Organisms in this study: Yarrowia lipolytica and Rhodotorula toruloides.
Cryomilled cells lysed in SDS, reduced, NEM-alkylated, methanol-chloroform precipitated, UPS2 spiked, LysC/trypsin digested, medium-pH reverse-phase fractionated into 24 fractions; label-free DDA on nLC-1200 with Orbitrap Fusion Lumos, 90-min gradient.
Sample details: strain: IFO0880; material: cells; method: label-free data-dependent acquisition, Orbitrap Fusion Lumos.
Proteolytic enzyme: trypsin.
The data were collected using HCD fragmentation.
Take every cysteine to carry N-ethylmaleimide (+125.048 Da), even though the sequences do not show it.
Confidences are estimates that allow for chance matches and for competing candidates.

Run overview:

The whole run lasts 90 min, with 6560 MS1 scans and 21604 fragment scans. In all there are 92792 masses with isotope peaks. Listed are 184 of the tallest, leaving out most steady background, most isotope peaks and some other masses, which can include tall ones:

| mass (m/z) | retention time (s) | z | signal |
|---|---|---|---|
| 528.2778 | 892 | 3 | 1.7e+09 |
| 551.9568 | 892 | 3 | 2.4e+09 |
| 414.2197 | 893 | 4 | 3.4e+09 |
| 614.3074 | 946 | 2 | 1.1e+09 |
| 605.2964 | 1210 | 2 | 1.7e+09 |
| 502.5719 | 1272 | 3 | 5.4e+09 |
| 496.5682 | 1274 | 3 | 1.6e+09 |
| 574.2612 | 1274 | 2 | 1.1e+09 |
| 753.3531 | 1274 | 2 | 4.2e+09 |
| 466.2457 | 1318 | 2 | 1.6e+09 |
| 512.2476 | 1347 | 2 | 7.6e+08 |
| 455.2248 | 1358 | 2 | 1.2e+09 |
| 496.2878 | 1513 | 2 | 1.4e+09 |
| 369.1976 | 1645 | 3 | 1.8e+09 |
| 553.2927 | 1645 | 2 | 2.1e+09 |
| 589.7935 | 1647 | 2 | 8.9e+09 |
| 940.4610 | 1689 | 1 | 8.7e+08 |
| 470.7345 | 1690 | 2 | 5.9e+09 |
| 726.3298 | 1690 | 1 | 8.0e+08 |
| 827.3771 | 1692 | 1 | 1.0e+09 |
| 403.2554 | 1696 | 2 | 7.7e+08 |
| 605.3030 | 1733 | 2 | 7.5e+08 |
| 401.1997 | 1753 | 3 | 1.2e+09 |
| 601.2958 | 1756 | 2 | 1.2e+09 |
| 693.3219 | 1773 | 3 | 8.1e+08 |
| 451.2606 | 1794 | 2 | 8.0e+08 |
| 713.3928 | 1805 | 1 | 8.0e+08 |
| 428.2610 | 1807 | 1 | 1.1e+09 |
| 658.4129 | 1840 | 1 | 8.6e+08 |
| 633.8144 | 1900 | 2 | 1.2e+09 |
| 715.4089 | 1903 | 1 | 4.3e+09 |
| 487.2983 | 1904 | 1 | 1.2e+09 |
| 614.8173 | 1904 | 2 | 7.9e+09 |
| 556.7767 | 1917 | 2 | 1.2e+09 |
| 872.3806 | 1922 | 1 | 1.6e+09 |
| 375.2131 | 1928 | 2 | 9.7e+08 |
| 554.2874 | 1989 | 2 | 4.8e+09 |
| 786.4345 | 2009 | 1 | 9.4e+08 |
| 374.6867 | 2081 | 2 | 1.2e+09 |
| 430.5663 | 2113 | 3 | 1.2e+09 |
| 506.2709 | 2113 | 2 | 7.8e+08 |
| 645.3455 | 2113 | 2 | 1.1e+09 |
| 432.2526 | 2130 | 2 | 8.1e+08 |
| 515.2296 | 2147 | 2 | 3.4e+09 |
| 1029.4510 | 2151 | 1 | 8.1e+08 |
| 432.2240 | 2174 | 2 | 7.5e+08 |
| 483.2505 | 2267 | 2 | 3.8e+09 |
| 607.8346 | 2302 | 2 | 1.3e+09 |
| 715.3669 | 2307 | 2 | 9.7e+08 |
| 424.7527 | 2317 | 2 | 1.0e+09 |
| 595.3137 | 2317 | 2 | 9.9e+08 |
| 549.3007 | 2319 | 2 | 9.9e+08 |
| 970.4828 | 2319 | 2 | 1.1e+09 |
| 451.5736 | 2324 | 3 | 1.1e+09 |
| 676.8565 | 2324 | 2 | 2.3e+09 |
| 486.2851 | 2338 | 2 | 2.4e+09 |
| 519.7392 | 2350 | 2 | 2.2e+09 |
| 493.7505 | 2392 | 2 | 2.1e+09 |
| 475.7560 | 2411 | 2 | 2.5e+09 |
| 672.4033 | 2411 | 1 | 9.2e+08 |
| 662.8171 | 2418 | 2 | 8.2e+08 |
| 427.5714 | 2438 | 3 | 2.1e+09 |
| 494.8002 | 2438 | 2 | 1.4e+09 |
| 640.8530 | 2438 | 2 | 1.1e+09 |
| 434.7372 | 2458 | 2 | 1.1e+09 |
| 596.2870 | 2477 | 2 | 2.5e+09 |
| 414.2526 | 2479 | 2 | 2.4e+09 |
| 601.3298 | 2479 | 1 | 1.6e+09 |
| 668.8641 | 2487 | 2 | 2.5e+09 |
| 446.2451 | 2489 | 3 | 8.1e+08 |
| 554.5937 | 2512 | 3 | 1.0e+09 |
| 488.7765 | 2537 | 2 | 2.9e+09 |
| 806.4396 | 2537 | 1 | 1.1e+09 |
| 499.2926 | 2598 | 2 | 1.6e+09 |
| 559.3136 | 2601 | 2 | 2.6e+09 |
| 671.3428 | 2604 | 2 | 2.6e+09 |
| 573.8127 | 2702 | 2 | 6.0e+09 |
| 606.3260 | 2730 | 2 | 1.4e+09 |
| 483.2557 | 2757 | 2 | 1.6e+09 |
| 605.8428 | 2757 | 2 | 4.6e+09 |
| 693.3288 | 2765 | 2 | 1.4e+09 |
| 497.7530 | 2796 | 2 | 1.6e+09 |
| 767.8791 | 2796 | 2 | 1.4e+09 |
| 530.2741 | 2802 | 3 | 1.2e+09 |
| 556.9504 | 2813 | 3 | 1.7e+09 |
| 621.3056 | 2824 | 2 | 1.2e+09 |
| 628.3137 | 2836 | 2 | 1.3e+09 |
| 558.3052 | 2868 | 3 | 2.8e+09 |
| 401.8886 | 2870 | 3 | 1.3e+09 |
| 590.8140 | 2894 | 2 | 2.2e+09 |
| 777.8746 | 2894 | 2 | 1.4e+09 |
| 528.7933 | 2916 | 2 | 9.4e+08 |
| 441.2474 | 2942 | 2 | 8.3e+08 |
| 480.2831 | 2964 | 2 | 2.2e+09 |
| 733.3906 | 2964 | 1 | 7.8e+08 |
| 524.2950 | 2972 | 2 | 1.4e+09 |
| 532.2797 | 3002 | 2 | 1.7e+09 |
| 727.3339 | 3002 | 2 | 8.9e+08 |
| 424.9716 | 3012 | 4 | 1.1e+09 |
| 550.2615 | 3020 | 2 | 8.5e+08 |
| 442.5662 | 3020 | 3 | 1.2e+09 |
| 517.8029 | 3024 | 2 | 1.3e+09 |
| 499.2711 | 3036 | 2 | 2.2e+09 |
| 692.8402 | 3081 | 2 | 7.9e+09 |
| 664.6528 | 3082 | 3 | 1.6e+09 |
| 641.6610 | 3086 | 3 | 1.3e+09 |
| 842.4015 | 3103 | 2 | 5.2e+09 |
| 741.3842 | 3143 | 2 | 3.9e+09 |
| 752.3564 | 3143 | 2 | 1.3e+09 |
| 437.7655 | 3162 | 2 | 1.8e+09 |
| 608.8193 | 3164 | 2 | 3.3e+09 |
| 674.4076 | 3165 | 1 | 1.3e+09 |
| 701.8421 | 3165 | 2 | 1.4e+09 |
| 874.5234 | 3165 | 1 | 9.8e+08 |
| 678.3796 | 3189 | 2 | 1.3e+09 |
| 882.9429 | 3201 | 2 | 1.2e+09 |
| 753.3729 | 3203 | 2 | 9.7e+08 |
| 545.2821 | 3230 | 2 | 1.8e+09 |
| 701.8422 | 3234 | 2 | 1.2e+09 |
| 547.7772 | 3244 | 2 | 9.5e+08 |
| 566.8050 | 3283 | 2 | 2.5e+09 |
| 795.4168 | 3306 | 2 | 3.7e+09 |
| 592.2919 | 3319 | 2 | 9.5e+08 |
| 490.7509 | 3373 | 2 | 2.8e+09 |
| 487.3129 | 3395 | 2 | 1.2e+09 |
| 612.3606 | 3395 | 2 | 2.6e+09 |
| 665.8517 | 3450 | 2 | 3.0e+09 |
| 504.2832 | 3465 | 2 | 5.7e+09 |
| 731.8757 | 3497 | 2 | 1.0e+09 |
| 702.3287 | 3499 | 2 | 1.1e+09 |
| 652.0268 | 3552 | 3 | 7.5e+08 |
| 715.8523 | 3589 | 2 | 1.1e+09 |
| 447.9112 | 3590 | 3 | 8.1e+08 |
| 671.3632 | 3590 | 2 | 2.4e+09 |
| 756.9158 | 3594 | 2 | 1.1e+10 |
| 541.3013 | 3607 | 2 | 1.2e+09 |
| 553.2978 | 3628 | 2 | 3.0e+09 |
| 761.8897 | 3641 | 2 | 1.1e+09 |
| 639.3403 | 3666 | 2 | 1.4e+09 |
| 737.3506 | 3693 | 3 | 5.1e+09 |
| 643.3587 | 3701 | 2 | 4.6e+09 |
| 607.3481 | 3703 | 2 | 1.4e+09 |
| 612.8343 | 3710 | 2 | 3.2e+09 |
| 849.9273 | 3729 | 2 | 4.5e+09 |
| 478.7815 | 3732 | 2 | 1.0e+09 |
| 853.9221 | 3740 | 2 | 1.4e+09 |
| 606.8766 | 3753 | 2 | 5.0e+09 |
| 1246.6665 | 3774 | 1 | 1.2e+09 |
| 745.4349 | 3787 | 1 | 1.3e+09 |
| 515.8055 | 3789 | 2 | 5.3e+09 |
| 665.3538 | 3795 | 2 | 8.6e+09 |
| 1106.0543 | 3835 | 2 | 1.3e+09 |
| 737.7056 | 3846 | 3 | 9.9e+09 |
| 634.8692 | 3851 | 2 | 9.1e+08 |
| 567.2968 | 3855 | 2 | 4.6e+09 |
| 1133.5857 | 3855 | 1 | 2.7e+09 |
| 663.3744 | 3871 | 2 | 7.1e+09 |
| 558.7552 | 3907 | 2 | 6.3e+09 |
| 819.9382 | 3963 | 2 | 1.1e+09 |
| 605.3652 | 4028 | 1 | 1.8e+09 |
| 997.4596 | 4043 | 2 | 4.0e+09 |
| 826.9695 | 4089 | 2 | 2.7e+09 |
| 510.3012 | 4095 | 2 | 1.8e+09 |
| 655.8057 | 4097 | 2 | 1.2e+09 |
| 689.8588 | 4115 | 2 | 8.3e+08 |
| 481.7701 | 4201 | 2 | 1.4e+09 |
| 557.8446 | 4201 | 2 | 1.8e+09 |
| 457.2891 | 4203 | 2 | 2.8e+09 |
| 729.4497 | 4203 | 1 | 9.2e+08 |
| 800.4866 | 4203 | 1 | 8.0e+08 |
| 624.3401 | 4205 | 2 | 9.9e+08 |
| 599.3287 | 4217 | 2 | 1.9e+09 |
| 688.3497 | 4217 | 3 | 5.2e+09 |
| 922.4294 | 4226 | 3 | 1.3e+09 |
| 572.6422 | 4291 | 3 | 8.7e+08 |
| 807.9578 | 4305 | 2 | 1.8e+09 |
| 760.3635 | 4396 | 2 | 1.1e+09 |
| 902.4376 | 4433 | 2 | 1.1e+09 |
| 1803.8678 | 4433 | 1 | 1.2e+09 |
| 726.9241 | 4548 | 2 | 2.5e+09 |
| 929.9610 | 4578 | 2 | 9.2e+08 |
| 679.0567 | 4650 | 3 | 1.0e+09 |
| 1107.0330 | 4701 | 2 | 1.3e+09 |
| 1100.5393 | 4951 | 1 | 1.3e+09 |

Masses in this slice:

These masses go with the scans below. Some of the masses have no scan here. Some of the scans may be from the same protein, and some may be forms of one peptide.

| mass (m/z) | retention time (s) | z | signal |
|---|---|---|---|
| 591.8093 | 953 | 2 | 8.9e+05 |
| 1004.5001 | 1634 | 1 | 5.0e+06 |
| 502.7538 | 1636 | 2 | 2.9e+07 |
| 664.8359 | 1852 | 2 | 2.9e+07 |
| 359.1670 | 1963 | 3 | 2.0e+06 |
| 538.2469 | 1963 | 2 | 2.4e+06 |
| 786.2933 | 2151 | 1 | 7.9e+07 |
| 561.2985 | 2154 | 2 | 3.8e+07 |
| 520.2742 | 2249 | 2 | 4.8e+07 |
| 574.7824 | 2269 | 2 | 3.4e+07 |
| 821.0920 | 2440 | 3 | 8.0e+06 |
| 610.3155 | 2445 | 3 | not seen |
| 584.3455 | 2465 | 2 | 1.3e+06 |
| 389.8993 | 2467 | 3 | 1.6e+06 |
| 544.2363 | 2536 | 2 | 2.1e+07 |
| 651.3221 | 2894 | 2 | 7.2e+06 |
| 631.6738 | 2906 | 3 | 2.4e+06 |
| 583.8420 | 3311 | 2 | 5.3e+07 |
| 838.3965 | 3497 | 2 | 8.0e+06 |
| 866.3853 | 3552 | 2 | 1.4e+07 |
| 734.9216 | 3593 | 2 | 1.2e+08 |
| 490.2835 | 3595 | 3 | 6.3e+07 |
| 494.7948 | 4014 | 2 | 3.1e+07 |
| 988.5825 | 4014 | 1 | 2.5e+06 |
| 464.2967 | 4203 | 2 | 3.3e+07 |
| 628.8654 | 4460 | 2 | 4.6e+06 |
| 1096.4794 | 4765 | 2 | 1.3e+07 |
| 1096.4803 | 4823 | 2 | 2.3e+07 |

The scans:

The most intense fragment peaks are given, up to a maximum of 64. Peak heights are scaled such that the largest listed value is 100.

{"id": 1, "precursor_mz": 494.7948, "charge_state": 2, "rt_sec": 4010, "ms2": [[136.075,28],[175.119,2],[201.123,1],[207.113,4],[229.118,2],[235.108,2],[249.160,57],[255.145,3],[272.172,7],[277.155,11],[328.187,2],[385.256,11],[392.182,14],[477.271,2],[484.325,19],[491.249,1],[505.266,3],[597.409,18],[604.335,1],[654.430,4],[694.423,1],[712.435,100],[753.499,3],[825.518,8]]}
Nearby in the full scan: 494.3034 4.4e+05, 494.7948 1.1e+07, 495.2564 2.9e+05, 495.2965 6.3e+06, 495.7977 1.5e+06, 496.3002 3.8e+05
Fragment ions:
- y1, 175.12
- y2, 272.17
- y3, 385.26
- y4, 484.33
- y5, 597.41
- y6, 712.44
- y7, 825.52
- b2, 277.16
- b3, 392.18
- b4, 505.27
- b5, 604.34
- y2-NH3, 255.15
- y6-H2O, 694.42
- a2, 249.16
- a4, 477.27
- int. ID-CO, 201.12
- int. ID, 229.12
- int. DLV, 328.19
- imm Y, 136.08
ID: YIDLVIPR (prob. 0.99)
Source protein: glutamate-5-semialdehyde dehydrogenase (Rt10032_c06g3001, A0A511KHQ6)

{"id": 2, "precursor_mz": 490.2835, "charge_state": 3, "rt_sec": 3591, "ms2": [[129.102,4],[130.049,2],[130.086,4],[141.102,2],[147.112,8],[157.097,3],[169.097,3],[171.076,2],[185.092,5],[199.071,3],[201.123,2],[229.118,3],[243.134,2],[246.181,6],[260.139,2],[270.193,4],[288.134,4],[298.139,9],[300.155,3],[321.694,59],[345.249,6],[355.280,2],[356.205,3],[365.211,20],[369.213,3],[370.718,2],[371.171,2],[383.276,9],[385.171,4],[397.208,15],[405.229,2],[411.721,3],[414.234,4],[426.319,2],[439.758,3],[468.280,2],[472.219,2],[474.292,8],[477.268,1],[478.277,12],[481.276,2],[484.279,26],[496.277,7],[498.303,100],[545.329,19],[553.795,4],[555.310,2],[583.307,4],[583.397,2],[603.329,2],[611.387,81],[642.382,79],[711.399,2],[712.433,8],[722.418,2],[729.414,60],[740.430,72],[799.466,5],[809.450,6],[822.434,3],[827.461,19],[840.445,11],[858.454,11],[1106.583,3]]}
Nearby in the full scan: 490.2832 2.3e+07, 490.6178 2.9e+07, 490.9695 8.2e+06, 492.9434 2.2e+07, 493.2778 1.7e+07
Fragment ions:
- y1, 147.11
- y2, 246.18
- y3, 345.25
- y4, 474.29
- y5, 545.33
- y6, 642.38
- y6(2+), 321.69
- y7, 729.41
- y7(2+), 365.21
- y8, 858.45
- b2, 270.19
- b3, 383.28
- b4, 498.30
- b5, 611.39
- b6, 740.43
- b6(2+), 370.72
- b7, 827.46
- b7(2+), 414.23
- y1-H2O, 129.10
- y1-NH3, 130.09
- y7-H2O, 711.40
- y7-H2O(2+), 356.21
- y8-H2O, 840.45
- y9-H2O(2+), 477.27
- b4-NH3, 481.28
- b6-H2O, 722.42
- b7-H2O, 809.45
- b7-H2O(2+), 405.23
- b10-H2O, 1106.58
- b10-H2O(2+), 553.80
- b11-H2O(2+), 603.33
- a3, 355.28
- a6, 712.43
- a7, 799.47
- precursor-H2O(3+), 484.28
- int. PA-CO, 141.10
- int. SP-CO, 157.10
- int. PA, 169.10
- int. SP, 185.09
- int. ID-CO, 201.12
- int. ID, 229.12
- int. LE, 243.13
- int. PAE, 298.14
- int. AEV, 300.16
- int. ESPA, 385.17
- int. PAEV, 397.21
- int. PAEVV, 496.28
ID: RLIDLESPAEVVK (prob. 0.99)
Source protein: 40S ribosomal protein s20 (FGENESH: predicted gene_11.321, A0A061B3U3)

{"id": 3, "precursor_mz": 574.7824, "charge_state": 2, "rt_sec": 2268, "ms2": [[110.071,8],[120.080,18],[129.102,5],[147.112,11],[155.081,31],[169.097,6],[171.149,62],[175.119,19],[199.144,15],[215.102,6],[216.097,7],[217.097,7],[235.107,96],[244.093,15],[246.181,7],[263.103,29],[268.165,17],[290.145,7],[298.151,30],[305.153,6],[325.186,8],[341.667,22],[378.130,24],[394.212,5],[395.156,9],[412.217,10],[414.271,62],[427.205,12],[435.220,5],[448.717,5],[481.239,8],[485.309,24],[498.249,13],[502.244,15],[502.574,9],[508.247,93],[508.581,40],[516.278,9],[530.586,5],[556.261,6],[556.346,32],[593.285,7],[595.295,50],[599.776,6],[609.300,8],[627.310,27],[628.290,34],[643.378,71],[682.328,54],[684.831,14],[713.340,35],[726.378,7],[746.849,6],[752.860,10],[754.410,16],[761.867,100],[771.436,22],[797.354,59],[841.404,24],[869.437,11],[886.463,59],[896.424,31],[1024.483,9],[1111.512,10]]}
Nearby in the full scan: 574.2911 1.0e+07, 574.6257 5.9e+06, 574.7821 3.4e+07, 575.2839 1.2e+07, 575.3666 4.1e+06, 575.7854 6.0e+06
Fragment ions:
- y1, 147.11
- y2, 246.18
- y4, 414.27
- y5, 485.31
- y6, 556.35
- y7, 643.38
- y8, 771.44
- y9, 886.46
- b2, 263.10
- b3, 378.13
- y1-H2O, 129.10
- y8-NH3, 754.41
- y9-NH3, 869.44
- y9-NH3(2+), 435.22
- a2, 235.11
- int. PAV, 268.17
- imm F, 120.08
ID: DFDQSAAPAVK (prob. 0.99)
Source protein: 40S ribosomal protein s20 (FGENESH: predicted gene_11.321, A0A061B3U3)

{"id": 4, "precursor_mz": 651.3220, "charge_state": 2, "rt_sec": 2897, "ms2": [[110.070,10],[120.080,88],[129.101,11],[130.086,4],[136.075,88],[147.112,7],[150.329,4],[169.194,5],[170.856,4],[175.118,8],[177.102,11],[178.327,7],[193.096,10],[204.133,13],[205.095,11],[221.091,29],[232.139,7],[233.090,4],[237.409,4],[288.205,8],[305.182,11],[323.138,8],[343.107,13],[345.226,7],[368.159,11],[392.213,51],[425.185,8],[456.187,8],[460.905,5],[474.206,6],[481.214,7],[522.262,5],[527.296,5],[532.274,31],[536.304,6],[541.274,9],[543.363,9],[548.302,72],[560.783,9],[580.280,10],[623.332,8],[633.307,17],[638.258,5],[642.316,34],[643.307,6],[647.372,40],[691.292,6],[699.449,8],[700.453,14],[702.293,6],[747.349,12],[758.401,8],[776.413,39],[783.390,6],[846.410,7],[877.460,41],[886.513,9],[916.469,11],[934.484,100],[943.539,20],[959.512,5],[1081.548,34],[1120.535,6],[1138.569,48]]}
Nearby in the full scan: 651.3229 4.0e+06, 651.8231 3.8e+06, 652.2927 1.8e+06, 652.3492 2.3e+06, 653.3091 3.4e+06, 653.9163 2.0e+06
Fragment ions:
- y1, 147.11
- y2, 204.13
- y3, 305.18
- y4, 392.21
- y6, 548.30
- y7, 647.37
- y8, 776.41
- y9, 877.46
- y10, 934.48
- y11, 1081.55
- y11(2+), 541.27
- y12, 1138.57
- b2, 221.09
- b3, 368.16
- b4, 425.19
- y1-H2O, 129.10
- y1-NH3, 130.09
- y8-H2O, 758.40
- y10-H2O, 916.47
- y11-H2O(2+), 532.27
- y12-H2O(2+), 560.78
- a2, 193.10
- precursor-H2O(2+), 642.32
- int. GF-CO, 177.10
- int. GF, 205.10
- imm F, 120.08
- imm Y, 136.08
ID: YGFGTEVGVSTGK (prob. 0.99)
Source protein: glutamate-5-semialdehyde dehydrogenase (Rt10032_c06g3001, A0A511KHQ6)

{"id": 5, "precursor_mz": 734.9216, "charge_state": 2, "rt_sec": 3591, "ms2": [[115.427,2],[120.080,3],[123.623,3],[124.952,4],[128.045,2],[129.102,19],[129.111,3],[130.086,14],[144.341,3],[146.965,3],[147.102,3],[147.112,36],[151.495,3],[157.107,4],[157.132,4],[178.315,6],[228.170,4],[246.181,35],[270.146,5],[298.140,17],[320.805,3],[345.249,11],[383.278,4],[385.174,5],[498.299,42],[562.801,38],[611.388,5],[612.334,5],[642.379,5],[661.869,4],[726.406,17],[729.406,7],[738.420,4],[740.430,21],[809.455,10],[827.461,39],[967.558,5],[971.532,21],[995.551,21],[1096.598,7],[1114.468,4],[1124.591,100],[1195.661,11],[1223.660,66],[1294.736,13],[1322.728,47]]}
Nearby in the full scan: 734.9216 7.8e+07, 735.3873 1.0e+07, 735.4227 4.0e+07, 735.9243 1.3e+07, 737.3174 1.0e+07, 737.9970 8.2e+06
Same neutral mass as scan 2, at another charge and at about the same time. Recurring here: scan 2's b5, b6, b7, y1, y2, y3, y6 and y7.
Fragment ions:
- y1, 147.11
- y2, 246.18
- y3, 345.25
- y6, 642.38
- y7, 729.41
- y9, 971.53
- b3, 383.28
- b4, 498.30
- b5, 611.39
- b6, 740.43
- b7, 827.46
- b9, 995.55
- b10, 1124.59
- b10(2+), 562.80
- b11, 1223.66
- b11(2+), 612.33
- b12, 1322.73
- b12(2+), 661.87
- y1-H2O, 129.10
- y1-NH3, 130.09
- y2-H2O, 228.17
- y12-H2O, 1294.74
- b7-H2O, 809.46
- a9, 967.56
- a10, 1096.60
- a11, 1195.66
- precursor-NH3(2+), 726.41
- int. PAE, 298.14
ID: RLIDLESPAEVVK (prob. 0.99)
Source protein: 40S ribosomal protein s20 (FGENESH: predicted gene_11.321, A0A061B3U3)

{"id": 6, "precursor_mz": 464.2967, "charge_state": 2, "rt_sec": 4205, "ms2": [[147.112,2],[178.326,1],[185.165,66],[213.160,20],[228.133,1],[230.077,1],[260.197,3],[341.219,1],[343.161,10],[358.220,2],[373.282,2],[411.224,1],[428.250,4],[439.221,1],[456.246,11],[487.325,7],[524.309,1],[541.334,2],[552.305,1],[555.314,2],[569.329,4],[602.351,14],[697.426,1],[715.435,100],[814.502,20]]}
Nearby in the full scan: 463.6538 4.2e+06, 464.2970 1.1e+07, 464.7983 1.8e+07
Fragment ions:
- y1, 147.11
- y2, 260.20
- y3, 373.28
- y4, 487.33
- y5, 602.35
- y6, 715.44
- y6(2+), 358.22
- y7, 814.50
- b2, 213.16
- b5, 555.31
- y6-H2O, 697.43
- a2, 185.17
- int. NL, 228.13
- int. DN, 230.08
- int. NLL, 341.22
- int. IDN, 343.16
- int. IDNL, 456.25
ID: LVIDNLLK (prob. 0.99)
Source protein: FGENESH: predicted gene_11.244 protein (FGENESH: predicted gene_11.244, A0A0K3CMI3)

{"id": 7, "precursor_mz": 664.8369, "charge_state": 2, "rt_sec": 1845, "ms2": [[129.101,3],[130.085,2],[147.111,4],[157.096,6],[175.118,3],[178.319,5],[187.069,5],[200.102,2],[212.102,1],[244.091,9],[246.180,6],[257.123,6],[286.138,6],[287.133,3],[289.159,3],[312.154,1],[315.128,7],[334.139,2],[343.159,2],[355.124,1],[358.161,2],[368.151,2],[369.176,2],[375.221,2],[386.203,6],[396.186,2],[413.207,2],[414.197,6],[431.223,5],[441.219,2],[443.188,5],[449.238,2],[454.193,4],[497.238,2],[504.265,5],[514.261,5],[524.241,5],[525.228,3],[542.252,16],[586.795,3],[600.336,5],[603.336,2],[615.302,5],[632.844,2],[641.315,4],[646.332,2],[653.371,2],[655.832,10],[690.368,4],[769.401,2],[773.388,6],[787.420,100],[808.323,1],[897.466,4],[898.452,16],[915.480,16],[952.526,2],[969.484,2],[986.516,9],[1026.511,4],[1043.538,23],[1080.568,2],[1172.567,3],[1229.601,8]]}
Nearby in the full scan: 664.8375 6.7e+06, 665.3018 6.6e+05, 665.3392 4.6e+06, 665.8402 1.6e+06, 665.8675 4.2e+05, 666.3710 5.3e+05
Fragment ions:
- y1, 147.11
- y2, 246.18
- y3, 375.22
- y4, 504.27
- y5, 603.34
- y6, 690.37
- y7, 787.42
- y8, 915.48
- y9, 986.52
- y10, 1043.54
- y11, 1172.57
- y11(2+), 586.80
- y12, 1229.60
- y12(2+), 615.30
- b2, 157.10
- b3, 286.14
- b4, 343.16
- b5, 414.20
- b6, 542.25
- y1-NH3, 130.09
- y7-H2O, 769.40
- y8-H2O, 897.47
- y8-NH3, 898.45
- y8-H2O(2+), 449.24
- y9-NH3, 969.48
- y10-NH3, 1026.51
- b5-H2O, 396.19
- b6-H2O, 524.24
- b6-NH3, 525.23
- a2, 129.10
- a5, 386.20
- a6, 514.26
- precursor-H2O(2+), 655.83
- int. GE, 187.07
- int. AQ, 200.10
- int. GEG, 244.09
- int. GAQ, 257.12
- int. GEGA, 315.13
- int. VEE, 358.16
- int. PSVEEV, 641.32
ID: VGEGAQPSVEEVK (prob. 0.99)
Source protein: a variant or close relative of E2 ubiquitin-conjugating enzyme (Rt10032_c03g1517, A0A511KAW0)

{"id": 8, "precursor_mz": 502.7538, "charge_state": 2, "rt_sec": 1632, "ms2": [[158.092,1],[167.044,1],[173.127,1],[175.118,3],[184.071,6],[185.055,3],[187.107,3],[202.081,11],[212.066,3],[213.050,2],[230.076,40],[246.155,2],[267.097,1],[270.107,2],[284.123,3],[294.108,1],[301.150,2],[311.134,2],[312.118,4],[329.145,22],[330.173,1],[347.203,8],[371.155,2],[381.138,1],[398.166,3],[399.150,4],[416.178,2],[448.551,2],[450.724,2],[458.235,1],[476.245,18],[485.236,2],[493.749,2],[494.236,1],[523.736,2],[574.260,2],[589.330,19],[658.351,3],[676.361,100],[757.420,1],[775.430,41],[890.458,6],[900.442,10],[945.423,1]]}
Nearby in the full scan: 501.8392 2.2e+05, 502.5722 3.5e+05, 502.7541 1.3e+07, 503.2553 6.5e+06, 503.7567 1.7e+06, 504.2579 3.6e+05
Fragment ions:
- y1, 175.12
- y2, 246.16
- y3, 347.20
- y4, 476.25
- y5, 589.33
- y6, 676.36
- y7, 775.43
- y8, 890.46
- b2, 230.08
- b3, 329.15
- b4, 416.18
- y1-NH3, 158.09
- y3-NH3, 330.17
- y4-H2O, 458.24
- y6-H2O, 658.35
- y7-H2O, 757.42
- b2-H2O, 212.07
- b2-NH3, 213.05
- b3-H2O, 311.13
- b3-NH3, 312.12
- b4-H2O, 398.17
- b4-NH3, 399.15
- a2, 202.08
- a3, 301.15
- precursor-H2O(2+), 493.75
- precursor-NH3(2+), 494.24
- int. VS, 187.11
ID: NDVSLETAR (prob. 0.99)
Source protein: glutamate-5-semialdehyde dehydrogenase (Rt10032_c06g3001, A0A511KHQ6)

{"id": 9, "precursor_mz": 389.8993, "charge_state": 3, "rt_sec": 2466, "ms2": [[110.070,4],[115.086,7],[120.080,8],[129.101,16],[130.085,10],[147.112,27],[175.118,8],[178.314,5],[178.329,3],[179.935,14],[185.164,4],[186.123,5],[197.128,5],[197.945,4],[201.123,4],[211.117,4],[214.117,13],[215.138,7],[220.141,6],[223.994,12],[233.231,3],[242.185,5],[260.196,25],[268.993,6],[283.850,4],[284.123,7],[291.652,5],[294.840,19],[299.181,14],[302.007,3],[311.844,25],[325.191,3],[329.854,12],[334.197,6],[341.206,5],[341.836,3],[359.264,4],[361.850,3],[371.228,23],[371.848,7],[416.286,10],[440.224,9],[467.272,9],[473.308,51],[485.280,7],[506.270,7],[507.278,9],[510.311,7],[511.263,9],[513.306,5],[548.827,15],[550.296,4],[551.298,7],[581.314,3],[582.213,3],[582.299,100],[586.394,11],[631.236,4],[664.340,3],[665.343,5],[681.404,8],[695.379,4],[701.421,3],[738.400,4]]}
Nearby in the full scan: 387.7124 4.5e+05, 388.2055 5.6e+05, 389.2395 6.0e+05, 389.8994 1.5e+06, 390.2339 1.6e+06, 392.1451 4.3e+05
Fragment ions:
- y1, 147.11
- y2, 260.20
- y3, 359.26
- y4, 416.29
- y5, 473.31
- y6, 586.39
- y7, 701.42
- y10(2+), 513.31
- y11(2+), 548.83
- b3, 299.18
- b5, 467.27
- b6, 582.30
- b6(2+), 291.65
- b7, 695.38
- y1-H2O, 129.10
- y1-NH3, 130.09
- y2-H2O, 242.19
- a2, 115.09
- int. GGV, 214.12
- int. PAD, 284.12
- int. RPAD, 440.22
ID: AARPADLGGVLK (prob. 0.99)
Source protein: Uncharacterized protein (FGENESH: predicted gene_11.155, A0A0K3CLJ1)

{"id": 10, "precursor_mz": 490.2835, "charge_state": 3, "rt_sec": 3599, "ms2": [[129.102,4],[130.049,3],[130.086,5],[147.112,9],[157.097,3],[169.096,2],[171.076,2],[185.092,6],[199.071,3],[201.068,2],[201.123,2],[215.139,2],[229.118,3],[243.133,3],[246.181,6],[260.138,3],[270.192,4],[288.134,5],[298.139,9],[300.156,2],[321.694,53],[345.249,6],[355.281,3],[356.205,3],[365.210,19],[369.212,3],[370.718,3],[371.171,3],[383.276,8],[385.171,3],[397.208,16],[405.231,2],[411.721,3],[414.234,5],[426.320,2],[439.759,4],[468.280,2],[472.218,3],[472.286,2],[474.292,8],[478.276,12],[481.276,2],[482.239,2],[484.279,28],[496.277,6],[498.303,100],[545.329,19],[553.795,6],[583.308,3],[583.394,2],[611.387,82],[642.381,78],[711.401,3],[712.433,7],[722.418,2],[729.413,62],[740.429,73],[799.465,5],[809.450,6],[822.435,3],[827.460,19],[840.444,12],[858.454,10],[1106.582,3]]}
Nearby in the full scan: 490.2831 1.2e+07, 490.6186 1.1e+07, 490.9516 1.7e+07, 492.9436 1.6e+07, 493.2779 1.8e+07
Same precursor as scan 2 and at about the same time. The peaks in common include scan 2's y3, y4, y5, y6, y6(2+), y7, y7(2+) and y8.
Fragment ions:
- y1, 147.11
- y2, 246.18
- y3, 345.25
- y4, 474.29
- y5, 545.33
- y6, 642.38
- y6(2+), 321.69
- y7, 729.41
- y7(2+), 365.21
- y8, 858.45
- b2, 270.19
- b3, 383.28
- b4, 498.30
- b5, 611.39
- b6, 740.43
- b6(2+), 370.72
- b7, 827.46
- b7(2+), 414.23
- y1-H2O, 129.10
- y1-NH3, 130.09
- y7-H2O, 711.40
- y7-H2O(2+), 356.21
- y8-H2O, 840.44
- b4-NH3, 481.28
- b6-H2O, 722.42
- b7-H2O, 809.45
- b7-H2O(2+), 405.23
- b10-H2O, 1106.58
- b10-H2O(2+), 553.80
- a3, 355.28
- a5, 583.39
- a6, 712.43
- a7, 799.47
- precursor-H2O(3+), 484.28
- int. SP-CO, 157.10
- int. PA, 169.10
- int. SP, 185.09
- int. ID-CO, 201.12
- int. LE-CO, 215.14
- int. ID, 229.12
- int. LE, 243.13
- int. PAE, 298.14
- int. AEV, 300.16
- int. ESPA, 385.17
- int. PAEV, 397.21
- int. PAEVV, 496.28
ID: RLIDLESPAEVVK (prob. 0.99)
Source protein: 40S ribosomal protein s20 (FGENESH: predicted gene_11.321, A0A061B3U3)

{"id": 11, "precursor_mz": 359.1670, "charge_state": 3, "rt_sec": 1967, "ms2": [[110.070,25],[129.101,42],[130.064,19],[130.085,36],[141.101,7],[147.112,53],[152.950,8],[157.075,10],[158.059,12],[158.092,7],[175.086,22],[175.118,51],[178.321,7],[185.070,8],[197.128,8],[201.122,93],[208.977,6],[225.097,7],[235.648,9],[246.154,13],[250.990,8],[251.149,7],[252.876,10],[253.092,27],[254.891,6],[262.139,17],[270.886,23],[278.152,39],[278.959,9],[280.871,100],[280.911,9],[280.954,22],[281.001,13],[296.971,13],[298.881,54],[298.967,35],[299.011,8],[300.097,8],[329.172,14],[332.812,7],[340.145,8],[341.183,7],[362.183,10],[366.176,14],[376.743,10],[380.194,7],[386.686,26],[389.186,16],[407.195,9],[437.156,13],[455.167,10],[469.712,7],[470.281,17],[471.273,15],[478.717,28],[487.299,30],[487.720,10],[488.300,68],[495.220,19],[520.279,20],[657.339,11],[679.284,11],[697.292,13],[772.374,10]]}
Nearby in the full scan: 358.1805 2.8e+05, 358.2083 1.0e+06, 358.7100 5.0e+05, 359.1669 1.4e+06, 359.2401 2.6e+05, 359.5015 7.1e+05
Fragment ions:
- y1, 147.11
- y2, 278.15
- y3, 407.20
- y4, 520.28
- y5, 657.34
- y5(2+), 329.17
- y6, 772.37
- y6(2+), 386.69
- y7(2+), 487.72
- y1-H2O, 129.10
- y1-NH3, 130.09
- y3-H2O, 389.19
- y7-H2O(2+), 478.72
- int. HLE-H2O, 362.18
- int. DHL, 366.18
- int. HLE, 380.19
- int. W(+15.99)DH, 455.17
- int. DHLE, 495.22
- imm H, 110.07
ID: TW(+15.99)DHLEMK (prob. 0.90)
Source protein: 40S ribosomal protein s20 (FGENESH: predicted gene_11.321, A0A061B3U3)

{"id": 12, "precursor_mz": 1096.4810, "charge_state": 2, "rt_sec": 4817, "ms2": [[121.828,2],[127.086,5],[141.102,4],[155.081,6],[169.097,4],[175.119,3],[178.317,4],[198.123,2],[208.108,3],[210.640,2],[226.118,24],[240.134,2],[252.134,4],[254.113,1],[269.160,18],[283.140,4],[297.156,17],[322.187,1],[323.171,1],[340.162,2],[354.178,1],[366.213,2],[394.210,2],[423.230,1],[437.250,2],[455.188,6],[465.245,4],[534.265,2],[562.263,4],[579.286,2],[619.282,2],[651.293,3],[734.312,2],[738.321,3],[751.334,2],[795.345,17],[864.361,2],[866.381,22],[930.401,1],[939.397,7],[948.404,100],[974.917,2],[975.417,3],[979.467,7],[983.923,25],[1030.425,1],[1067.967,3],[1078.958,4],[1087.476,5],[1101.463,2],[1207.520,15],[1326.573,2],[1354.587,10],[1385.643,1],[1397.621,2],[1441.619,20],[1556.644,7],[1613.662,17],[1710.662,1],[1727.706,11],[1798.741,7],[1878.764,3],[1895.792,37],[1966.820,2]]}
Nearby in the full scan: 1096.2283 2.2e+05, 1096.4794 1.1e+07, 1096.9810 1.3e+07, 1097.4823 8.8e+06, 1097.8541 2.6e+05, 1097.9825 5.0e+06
Fragment ions:
- y1, 175.12
- y2, 322.19
- y3, 423.23
- y4, 651.29
- y5, 738.32
- y6, 795.35
- y7, 866.38
- y8, 979.47
- y9, 1207.52
- y10, 1354.59
- y11, 1441.62
- y12, 1556.64
- y13, 1613.66
- y14, 1727.71
- y14(2+), 864.36
- y15, 1798.74
- y16, 1895.79
- y16(2+), 948.40
- y17, 1966.82
- y17(2+), 983.92
- y19(2+), 1067.97
- b2, 155.08
- b3, 226.12
- b4, 297.16
- b5, 394.21
- b6, 465.25
- b7, 579.29
- b9, 751.33
- b13, 1326.57
- b14, 1397.62
- y16-NH3, 1878.76
- y16-H2O(2+), 939.40
- y17-H2O(2+), 974.92
- y17-NH3(2+), 975.42
- b3-H2O, 208.11
- b7-NH3, 562.26
- b8-NH3, 619.28
- b9-NH3, 734.31
- a2, 127.09
- a3, 198.12
- a4, 269.16
- a5, 366.21
- a6, 437.25
- precursor-H2O(2+), 1087.48
- int. PA-CO, 141.10
- int. PA, 169.10
- int. PAA, 240.13
- int. PAN, 283.14
- int. PANG, 340.16
- int. APAN, 354.18
- int. PANGD, 455.19
ID: GPAAPANGDSFCIAGSCTFR (prob. 0.99)
Source protein: FGENESH: predicted gene_9.479 protein (FGENESH: predicted gene_9.479, A0A0K3CKS7)

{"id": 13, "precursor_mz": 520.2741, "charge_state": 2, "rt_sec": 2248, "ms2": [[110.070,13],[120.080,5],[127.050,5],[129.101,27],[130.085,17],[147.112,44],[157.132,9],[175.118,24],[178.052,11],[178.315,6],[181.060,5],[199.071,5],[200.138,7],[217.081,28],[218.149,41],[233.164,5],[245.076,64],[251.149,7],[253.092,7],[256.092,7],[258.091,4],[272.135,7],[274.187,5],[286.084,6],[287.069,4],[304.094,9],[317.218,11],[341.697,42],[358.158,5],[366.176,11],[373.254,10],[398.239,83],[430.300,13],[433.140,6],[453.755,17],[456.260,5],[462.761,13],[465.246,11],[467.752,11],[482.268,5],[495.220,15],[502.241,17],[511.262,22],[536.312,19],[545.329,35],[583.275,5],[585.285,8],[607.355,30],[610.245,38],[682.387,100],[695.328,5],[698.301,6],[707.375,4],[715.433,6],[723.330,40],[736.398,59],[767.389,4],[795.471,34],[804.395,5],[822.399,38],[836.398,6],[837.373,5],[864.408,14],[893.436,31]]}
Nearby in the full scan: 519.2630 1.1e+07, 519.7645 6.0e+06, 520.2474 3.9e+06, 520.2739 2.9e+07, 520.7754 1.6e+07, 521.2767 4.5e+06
Fragment ions:
- y1, 147.11
- y2, 218.15
- y3, 317.22
- y4, 430.30
- y5, 545.33
- y6, 682.39
- y6(2+), 341.70
- y7, 795.47
- y7(2+), 398.24
- y8(2+), 462.76
- b2, 245.08
- b3, 358.16
- b4, 495.22
- b5, 610.25
- b6, 723.33
- b7, 822.40
- b8, 893.44
- y1-H2O, 129.10
- y1-NH3, 130.09
- y2-H2O, 200.14
- y8-H2O(2+), 453.76
- b7-H2O, 804.40
- a2, 217.08
- precursor-H2O(2+), 511.26
- int. IH, 251.15
- int. HD, 253.09
- int. IHD, 366.18
- int. HDIV, 465.25
- imm H, 110.07
ID: DEIHDIVAK (prob. 0.99)
Source protein: FGENESH: predicted gene_11.244 protein (FGENESH: predicted gene_11.244, A0A0K3CMI3)

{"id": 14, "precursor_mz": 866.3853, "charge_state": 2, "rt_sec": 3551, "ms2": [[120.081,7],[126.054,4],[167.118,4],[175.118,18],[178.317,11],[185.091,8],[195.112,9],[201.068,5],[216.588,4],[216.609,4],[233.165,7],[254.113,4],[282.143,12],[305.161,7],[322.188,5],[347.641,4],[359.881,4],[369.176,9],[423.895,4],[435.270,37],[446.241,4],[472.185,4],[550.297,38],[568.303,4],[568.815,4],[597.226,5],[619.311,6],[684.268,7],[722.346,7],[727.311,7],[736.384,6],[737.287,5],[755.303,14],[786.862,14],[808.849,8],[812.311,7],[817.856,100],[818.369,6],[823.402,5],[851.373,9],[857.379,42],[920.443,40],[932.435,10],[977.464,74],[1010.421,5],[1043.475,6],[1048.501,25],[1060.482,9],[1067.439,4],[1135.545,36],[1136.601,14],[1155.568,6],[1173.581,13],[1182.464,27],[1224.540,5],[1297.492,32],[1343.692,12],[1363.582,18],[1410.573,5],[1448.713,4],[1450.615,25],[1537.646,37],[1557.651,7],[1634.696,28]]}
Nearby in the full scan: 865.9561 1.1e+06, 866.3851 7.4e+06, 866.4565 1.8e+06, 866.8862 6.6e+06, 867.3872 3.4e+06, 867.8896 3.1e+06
Fragment ions:
- y1, 175.12
- y2, 322.19
- y3, 435.27
- y4, 550.30
- y6, 722.35
- y7, 823.40
- y8, 920.44
- y9, 977.46
- y10, 1048.50
- y11, 1135.55
- y12, 1363.58
- y13, 1450.62
- y14, 1537.65
- y15, 1634.70
- y15(2+), 817.86
- b2, 195.11
- b3, 282.14
- b4, 369.18
- b5, 597.23
- b6, 684.27
- b7, 755.30
- b8, 812.31
- b10, 1010.42
- b11, 1067.44
- b12, 1182.46
- b13, 1297.49
- b14, 1410.57
- b15, 1557.65
- y2-NH3, 305.16
- y15-H2O(2+), 808.85
- b7-H2O, 737.29
- a2, 167.12
- precursor-H2O(2+), 857.38
- int. PS, 185.09
- imm F, 120.08
ID: PPSSCSAGPTGDDLFR (prob. 0.99)
Source protein: E2 ubiquitin-conjugating enzyme (Rt10032_c03g1517, A0A511KAW0)

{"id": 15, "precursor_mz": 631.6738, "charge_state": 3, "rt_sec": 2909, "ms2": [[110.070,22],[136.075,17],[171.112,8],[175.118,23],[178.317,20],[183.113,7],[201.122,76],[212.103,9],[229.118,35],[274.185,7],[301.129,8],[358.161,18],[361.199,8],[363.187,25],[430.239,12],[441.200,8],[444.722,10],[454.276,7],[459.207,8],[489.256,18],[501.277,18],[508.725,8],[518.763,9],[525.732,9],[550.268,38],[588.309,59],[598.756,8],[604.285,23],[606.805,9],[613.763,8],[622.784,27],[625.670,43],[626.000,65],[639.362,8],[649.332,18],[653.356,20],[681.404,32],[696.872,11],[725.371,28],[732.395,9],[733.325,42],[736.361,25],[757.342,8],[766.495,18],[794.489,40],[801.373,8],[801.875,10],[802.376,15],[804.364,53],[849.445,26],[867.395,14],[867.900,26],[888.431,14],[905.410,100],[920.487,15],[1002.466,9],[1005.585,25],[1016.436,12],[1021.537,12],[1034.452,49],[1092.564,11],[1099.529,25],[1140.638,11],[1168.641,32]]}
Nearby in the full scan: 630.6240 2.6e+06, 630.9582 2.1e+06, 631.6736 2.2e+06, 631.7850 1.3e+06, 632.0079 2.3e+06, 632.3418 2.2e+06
Fragment ions:
- y1, 175.12
- y4, 430.24
- y5, 501.28
- y6, 588.31
- y7, 725.37
- y7(2+), 363.19
- y8, 888.43
- y8(2+), 444.72
- y9, 1002.47
- y10, 1099.53
- y10(2+), 550.27
- y11(2+), 606.81
- b4, 454.28
- b6, 681.40
- b7, 794.49
- b9, 1005.59
- b10, 1168.64
- b11(2+), 653.36
- b12(2+), 696.87
- b13(2+), 732.40
- a7, 766.50
- precursor-H2O(3+), 625.67
- precursor-NH3(3+), 626.00
- int. SL-H2O, 183.11
- int. SL, 201.12
- int. PN, 212.10
- int. YH, 301.13
- imm H, 110.07
- imm Y, 136.08
ID: RPSLLNLPNYHSAPSAR (prob. 0.99)
Source protein: BY PROTMAP: gi|472584523|gb|EMS22109.1| Rho guanyl-nucleotide exchange factor [Rhodosporidium toruloides NP11] gi|647399370|emb|CDR43995.1| RHTO0S08e09098g1_1 [Rhodosporidium toruloides] (FGENESH: predicted gene_5.619, A0A0K3CE55)

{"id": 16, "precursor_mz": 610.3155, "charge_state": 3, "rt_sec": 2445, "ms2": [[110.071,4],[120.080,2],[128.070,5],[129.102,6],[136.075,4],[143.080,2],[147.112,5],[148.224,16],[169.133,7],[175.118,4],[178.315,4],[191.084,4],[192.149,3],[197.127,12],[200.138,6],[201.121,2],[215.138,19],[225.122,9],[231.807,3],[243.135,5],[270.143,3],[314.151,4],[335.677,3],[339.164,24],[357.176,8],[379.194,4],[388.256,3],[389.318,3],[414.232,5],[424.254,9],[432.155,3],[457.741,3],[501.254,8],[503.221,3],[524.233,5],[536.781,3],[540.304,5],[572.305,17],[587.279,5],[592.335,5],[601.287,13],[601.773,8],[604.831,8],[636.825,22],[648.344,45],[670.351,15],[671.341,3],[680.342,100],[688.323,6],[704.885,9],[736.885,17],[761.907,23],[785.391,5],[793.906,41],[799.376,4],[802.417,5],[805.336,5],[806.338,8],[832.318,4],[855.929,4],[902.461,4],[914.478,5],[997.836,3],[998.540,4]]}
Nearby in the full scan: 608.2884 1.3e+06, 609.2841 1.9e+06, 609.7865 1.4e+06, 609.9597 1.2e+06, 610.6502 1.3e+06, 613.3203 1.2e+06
Fragment ions: none
ID: none found

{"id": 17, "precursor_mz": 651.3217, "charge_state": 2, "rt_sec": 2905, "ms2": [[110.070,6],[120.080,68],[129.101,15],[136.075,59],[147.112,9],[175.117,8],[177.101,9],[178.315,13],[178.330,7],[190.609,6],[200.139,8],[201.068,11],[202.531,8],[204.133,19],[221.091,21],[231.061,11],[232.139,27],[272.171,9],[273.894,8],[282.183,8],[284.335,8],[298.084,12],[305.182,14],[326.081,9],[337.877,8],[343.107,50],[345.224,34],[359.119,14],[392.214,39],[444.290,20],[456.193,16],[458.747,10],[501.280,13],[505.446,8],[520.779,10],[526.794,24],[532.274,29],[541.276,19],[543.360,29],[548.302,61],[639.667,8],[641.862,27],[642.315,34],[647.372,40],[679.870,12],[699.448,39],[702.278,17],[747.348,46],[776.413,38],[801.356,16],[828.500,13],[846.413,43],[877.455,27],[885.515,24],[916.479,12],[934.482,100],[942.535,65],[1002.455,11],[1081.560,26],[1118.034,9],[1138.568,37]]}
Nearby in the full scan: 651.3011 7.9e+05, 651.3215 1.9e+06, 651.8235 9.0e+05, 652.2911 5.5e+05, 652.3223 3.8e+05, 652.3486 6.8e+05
Same precursor as scan 4 and at about the same time. Shared peaks include that scan's y6, y7, y8, y9, y10, y11, y11(2+) and y12.
Fragment ions:
- y1, 147.11
- y2, 204.13
- y3, 305.18
- y4, 392.21
- y6, 548.30
- y7, 647.37
- y8, 776.41
- y9, 877.46
- y10, 934.48
- y11, 1081.56
- y11(2+), 541.28
- y12, 1138.57
- b2, 221.09
- y1-H2O, 129.10
- y10-H2O, 916.48
- y10-H2O(2+), 458.75
- y11-H2O(2+), 532.27
- precursor-H2O(2+), 642.32
- imm F, 120.08
- imm Y, 136.08
ID: YGFGTEVGVSTGK (prob. 0.99)
Source protein: glutamate-5-semialdehyde dehydrogenase (Rt10032_c06g3001, A0A511KHQ6)

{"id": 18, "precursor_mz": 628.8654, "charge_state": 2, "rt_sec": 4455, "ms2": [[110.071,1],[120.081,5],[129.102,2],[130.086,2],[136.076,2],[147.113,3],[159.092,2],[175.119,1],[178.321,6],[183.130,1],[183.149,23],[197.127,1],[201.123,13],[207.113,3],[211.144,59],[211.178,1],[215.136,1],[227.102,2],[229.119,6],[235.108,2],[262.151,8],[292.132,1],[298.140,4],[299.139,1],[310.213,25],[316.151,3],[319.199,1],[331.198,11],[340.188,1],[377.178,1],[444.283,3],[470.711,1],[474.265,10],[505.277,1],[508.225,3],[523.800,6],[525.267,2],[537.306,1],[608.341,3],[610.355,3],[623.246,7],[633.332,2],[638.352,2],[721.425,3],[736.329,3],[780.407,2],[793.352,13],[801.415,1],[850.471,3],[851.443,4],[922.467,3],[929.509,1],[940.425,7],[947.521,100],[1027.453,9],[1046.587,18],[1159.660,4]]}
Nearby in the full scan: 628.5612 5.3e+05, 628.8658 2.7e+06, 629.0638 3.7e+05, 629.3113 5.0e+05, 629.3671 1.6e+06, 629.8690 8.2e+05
Fragment ions:
- y1, 147.11
- y4, 537.31
- y5, 608.34
- y6, 721.43
- y7, 850.47
- y8, 947.52
- y8(2+), 474.27
- y9, 1046.59
- y9(2+), 523.80
- y10, 1159.66
- b2, 211.14
- b3, 310.21
- y1-H2O, 129.10
- y1-NH3, 130.09
- y8-H2O, 929.51
- a2, 183.15
- int. VP, 197.13
- int. PE, 227.10
- int. PEI, 340.19
- int. PEIAN, 525.27
- int. PEIANL, 638.35
- imm Y, 136.08
ID: PLVPEIANLYK (prob. 0.99)
Source protein: E2 ubiquitin-conjugating enzyme (Rt10032_c03g1517, A0A511KAW0)

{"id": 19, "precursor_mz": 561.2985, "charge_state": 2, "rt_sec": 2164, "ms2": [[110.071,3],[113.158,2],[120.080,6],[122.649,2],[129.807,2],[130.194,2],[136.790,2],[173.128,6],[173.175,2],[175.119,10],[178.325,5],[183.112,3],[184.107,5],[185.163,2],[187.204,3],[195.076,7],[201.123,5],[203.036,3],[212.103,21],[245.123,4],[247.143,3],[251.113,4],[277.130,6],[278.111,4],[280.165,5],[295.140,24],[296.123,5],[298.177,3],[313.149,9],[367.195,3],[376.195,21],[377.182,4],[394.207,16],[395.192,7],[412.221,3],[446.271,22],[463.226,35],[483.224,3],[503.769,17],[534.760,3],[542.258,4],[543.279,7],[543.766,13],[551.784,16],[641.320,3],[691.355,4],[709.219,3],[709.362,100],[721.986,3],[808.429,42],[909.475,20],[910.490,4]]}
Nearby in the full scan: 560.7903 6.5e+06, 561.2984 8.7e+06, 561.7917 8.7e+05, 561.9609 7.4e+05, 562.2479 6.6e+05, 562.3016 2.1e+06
Fragment ions:
- y1, 175.12
- y4, 376.20
- y5, 463.23
- y7, 709.36
- y8, 808.43
- y9, 909.48
- y10(2+), 503.77
- b2, 212.10
- b3, 313.15
- b4, 412.22
- y2-NH3, 245.12
- y7-H2O, 691.36
- b2-NH3, 195.08
- b3-H2O, 295.14
- b3-NH3, 296.12
- b4-H2O, 394.21
- b4-NH3, 395.19
- b5-NH3, 542.26
- a2, 184.11
- precursor-H2O(2+), 551.78
- int. TV-CO, 173.13
- int. TV-H2O, 183.11
- int. TV, 201.12
- int. VF, 247.14
- int. PTV-H2O, 280.17
- int. PTV, 298.18
- imm F, 120.08
ID: NPTVFVSGGSR with an M+1 precursor (prob. 0.90)
Source protein: Short-chain dehydrogenase/reductase SDR family protein (Rt10032_c09g3858, A0A511KHI5)

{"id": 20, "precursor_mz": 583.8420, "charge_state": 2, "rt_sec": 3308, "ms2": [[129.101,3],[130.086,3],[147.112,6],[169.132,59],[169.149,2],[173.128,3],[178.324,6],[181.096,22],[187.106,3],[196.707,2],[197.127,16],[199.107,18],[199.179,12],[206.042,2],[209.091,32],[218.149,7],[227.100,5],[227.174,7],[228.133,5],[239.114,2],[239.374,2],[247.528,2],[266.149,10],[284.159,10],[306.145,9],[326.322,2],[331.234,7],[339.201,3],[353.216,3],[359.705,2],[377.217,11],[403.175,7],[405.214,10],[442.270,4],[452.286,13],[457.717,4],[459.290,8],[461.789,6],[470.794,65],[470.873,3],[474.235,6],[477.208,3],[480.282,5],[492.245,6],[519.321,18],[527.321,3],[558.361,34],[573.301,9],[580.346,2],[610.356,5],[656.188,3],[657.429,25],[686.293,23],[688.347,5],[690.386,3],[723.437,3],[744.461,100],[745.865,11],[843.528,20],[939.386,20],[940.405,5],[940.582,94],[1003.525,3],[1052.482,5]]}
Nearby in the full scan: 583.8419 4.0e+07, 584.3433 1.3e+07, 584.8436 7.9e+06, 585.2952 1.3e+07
Fragment ions:
- y1, 147.11
- y2, 218.15
- y3, 331.23
- y4, 459.29
- y5, 558.36
- y6, 657.43
- y7, 744.46
- y8, 843.53
- y9, 940.58
- y9(2+), 470.79
- y10(2+), 519.32
- b2, 227.10
- y1-H2O, 129.10
- y1-NH3, 130.09
- y4-NH3, 442.27
- y9-H2O(2+), 461.79
- b2-H2O, 209.09
- b3-H2O, 306.15
- b4-H2O, 405.21
- b5-H2O, 492.25
- b7-H2O, 690.39
- a2, 199.11
- int. PV-CO, 169.13
- int. VS, 187.11
- int. PV, 197.13
- int. VQ, 228.13
- int. PVS-H2O, 266.15
- int. PVS, 284.16
- int. PPVSV, 480.28
- int. PVSVVQ, 610.36
ID: EPPVSVVQLAK (prob. 0.99)
Source protein: glutamate-5-semialdehyde dehydrogenase (Rt10032_c06g3001, A0A511KHQ6)

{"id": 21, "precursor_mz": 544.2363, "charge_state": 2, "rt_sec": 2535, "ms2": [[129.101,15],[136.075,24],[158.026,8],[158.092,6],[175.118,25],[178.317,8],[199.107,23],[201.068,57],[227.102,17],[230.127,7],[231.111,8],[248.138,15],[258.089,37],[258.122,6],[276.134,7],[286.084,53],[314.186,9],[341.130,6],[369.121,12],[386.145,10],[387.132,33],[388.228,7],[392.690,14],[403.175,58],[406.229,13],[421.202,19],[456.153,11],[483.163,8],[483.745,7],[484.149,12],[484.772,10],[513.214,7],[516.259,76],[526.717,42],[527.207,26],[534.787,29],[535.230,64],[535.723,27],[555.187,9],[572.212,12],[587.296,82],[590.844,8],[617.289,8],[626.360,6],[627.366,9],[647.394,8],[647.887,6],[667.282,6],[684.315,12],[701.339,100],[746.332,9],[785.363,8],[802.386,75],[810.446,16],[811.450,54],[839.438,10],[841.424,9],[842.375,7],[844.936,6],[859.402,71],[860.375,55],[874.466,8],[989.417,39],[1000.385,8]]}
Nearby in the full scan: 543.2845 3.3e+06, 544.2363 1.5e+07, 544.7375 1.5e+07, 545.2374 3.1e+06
Fragment ions:
- y1, 175.12
- y2, 403.18
- y3, 516.26
- y4, 587.30
- y5, 701.34
- y6, 802.39
- y7, 859.40
- b2, 286.08
- b3, 387.13
- b5, 572.21
- y1-NH3, 158.09
- y2-NH3, 386.15
- y5-NH3, 684.32
- y6-NH3, 785.36
- y6-H2O(2+), 392.69
- y7-NH3, 842.38
- y7-H2O(2+), 421.20
- b3-H2O, 369.12
- b4-H2O, 483.16
- b4-NH3, 484.15
- b5-NH3, 555.19
- b6-H2O, 667.28
- a1, 201.07
- a2, 258.09
- precursor-H2O(2+), 535.23
- precursor-NH3(2+), 535.72
ID: CGTNAICR (prob. 0.99)
Source protein: FGENESH: predicted gene_9.479 protein (FGENESH: predicted gene_9.479, A0A0K3CKS7)

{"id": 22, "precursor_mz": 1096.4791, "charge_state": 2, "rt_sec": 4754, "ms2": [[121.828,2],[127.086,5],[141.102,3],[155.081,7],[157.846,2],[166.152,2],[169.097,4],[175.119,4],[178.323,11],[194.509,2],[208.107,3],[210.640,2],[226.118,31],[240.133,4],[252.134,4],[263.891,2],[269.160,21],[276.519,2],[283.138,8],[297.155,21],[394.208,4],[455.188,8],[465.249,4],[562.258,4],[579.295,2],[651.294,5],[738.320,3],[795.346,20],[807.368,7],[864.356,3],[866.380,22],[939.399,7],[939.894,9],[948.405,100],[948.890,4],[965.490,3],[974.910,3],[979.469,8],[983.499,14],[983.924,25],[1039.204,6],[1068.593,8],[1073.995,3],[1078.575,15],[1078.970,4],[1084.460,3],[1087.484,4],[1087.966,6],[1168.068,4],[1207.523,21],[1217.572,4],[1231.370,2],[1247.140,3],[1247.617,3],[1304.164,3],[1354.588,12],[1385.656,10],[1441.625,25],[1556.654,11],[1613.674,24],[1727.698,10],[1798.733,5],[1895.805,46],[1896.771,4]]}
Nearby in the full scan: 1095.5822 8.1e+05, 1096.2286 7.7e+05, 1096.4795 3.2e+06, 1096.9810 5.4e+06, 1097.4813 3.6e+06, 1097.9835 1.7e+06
The same precursor as scan 12. Recurring here: scan 12's y12, y13, y14, y14(2+), y15, y16, y16(2+) and y17(2+).
Fragment ions:
- y1, 175.12
- y4, 651.29
- y5, 738.32
- y6, 795.35
- y7, 866.38
- y8, 979.47
- y9, 1207.52
- y10, 1354.59
- y11, 1441.63
- y12, 1556.65
- y13, 1613.67
- y14, 1727.70
- y14(2+), 864.36
- y15, 1798.73
- y16, 1895.81
- y16(2+), 948.41
- y17(2+), 983.92
- b2, 155.08
- b3, 226.12
- b4, 297.16
- b5, 394.21
- b6, 465.25
- b7, 579.30
- y16-H2O(2+), 939.40
- y16-NH3(2+), 939.89
- y17-H2O(2+), 974.91
- b3-H2O, 208.11
- b7-NH3, 562.26
- a2, 127.09
- a4, 269.16
- precursor-H2O(2+), 1087.48
- precursor-NH3(2+), 1087.97
- int. PA-CO, 141.10
- int. PA, 169.10
- int. PAA, 240.13
- int. PAN, 283.14
- int. PANGD, 455.19
ID: GPAAPANGDSFCIAGSCTFR (prob. 0.99)
Source protein: FGENESH: predicted gene_9.479 protein (FGENESH: predicted gene_9.479, A0A0K3CKS7)

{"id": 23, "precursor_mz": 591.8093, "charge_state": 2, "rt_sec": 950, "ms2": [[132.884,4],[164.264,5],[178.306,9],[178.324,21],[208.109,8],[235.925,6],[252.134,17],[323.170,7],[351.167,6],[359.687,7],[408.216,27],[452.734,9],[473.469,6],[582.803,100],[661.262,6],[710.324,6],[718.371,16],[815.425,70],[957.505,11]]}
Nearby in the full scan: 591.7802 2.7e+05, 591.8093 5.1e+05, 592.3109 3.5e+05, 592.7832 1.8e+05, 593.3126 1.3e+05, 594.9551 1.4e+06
Fragment ions:
- y7, 718.37
- y7(2+), 359.69
- y8, 815.43
- y8(2+), 408.22
- y10, 957.51
- b2-H2O, 208.11
- b4-NH3, 351.17
- precursor-H2O(2+), 582.80
- int. PPQ, 323.17
ID: QPAAPPQTTSGK (prob. 0.80)
Source protein: Exocyst complex component SEC5 (FGENESH: predicted gene_9.179, A0A0K3CJY4), if the peptide is right

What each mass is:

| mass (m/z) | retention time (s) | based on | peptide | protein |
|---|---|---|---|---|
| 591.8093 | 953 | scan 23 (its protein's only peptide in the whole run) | QPAAPPQTTSGK (uncertain) | Exocyst complex component SEC5 (A0A0K3CJY4), if the peptide is right (rests on one peptide) |
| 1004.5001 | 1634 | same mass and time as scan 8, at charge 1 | NDVSLETAR | glutamate-5-semialdehyde dehydrogenase (A0A511KHQ6) |
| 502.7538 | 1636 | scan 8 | NDVSLETAR | glutamate-5-semialdehyde dehydrogenase (A0A511KHQ6) |
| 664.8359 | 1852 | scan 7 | VGEGAQPSVEEVK | a variant or close relative of E2 ubiquitin-conjugating enzyme (A0A511KAW0) |
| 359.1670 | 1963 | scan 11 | TW(+15.99)DHLEMK | 40S ribosomal protein s20 (A0A061B3U3) |
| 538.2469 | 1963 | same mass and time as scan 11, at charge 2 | TW(+15.99)DHLEMK | 40S ribosomal protein s20 (A0A061B3U3) |
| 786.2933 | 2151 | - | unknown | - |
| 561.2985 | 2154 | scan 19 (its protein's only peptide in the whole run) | NPTVFVSGGSR with an M+1 precursor | Short-chain dehydrogenase/reductase SDR family protein (A0A511KHI5) (rests on one peptide) |
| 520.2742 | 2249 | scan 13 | DEIHDIVAK | FGENESH: predicted gene_11.244 protein (A0A0K3CMI3) |
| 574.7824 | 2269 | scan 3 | DFDQSAAPAVK | 40S ribosomal protein s20 (A0A061B3U3) |
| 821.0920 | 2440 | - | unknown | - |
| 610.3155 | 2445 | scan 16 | unknown | - |
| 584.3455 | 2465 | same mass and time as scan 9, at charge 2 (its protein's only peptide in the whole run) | AARPADLGGVLK | Uncharacterized protein (A0A0K3CLJ1) (rests on one peptide) |
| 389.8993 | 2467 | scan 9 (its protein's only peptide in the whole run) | AARPADLGGVLK | Uncharacterized protein (A0A0K3CLJ1) (rests on one peptide) |
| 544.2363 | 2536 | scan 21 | CGTNAICR | FGENESH: predicted gene_9.479 protein (A0A0K3CKS7) |
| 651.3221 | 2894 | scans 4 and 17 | YGFGTEVGVSTGK | glutamate-5-semialdehyde dehydrogenase (A0A511KHQ6) |
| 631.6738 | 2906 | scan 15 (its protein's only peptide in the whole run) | RPSLLNLPNYHSAPSAR | BY PROTMAP: gi|472584523|gb|EMS22109.1| Rho guanyl-nucleotide exchange factor [Rhodosporidium toruloides NP11] gi|647399370|emb|CDR43995.1| RHTO0S08e09098g1_1 [Rhodosporidium toruloides] (A0A0K3CE55) (rests on one peptide) |
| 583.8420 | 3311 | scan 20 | EPPVSVVQLAK | glutamate-5-semialdehyde dehydrogenase (A0A511KHQ6) |
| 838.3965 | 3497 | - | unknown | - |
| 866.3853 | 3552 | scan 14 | PPSSCSAGPTGDDLFR | E2 ubiquitin-conjugating enzyme (A0A511KAW0) |
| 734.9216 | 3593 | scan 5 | RLIDLESPAEVVK | 40S ribosomal protein s20 (A0A061B3U3) |
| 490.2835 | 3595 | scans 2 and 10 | RLIDLESPAEVVK | 40S ribosomal protein s20 (A0A061B3U3) |
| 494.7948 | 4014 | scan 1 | YIDLVIPR | glutamate-5-semialdehyde dehydrogenase (A0A511KHQ6) |
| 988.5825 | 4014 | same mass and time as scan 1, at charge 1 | YIDLVIPR | glutamate-5-semialdehyde dehydrogenase (A0A511KHQ6) |
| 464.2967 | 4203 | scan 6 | LVIDNLLK | FGENESH: predicted gene_11.244 protein (A0A0K3CMI3) |
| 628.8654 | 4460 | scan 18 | PLVPEIANLYK | E2 ubiquitin-conjugating enzyme (A0A511KAW0) |
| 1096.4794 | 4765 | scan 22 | GPAAPANGDSFCIAGSCTFR | FGENESH: predicted gene_9.479 protein (A0A0K3CKS7) |
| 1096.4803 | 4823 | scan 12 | GPAAPANGDSFCIAGSCTFR | FGENESH: predicted gene_9.479 protein (A0A0K3CKS7) |

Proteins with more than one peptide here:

- Scans 1, 4, 8, 17 and 20: 4 peptides of glutamate-5-semialdehyde dehydrogenase (Rt10032_c06g3001, A0A511KHQ6). These scans cover residues 137-147, 739-747, 1091-1098 and 1283-1295 of its 1348 residues.
- Scans 2, 3, 5, 10 and 11: 3 peptides of 40S ribosomal protein s20 (FGENESH: predicted gene_11.321, A0A061B3U3). These scans cover residues 11-21, 81-88 and 92-104 of its 123 residues.
- Scans 6 and 13: 2 peptides of FGENESH: predicted gene_11.244 protein (FGENESH: predicted gene_11.244, A0A0K3CMI3). These scans cover residues 24-32 and 283-290 of its 891 residues.
- Scans 7, 14 and 18: 3 peptides of E2 ubiquitin-conjugating enzyme (Rt10032_c03g1517, A0A511KAW0) or of its close relatives.
- Scans 12, 21 and 22: 2 peptides of FGENESH: predicted gene_9.479 protein (FGENESH: predicted gene_9.479, A0A0K3CKS7). These scans cover residues 112-119 and 122-141 of its 273 residues.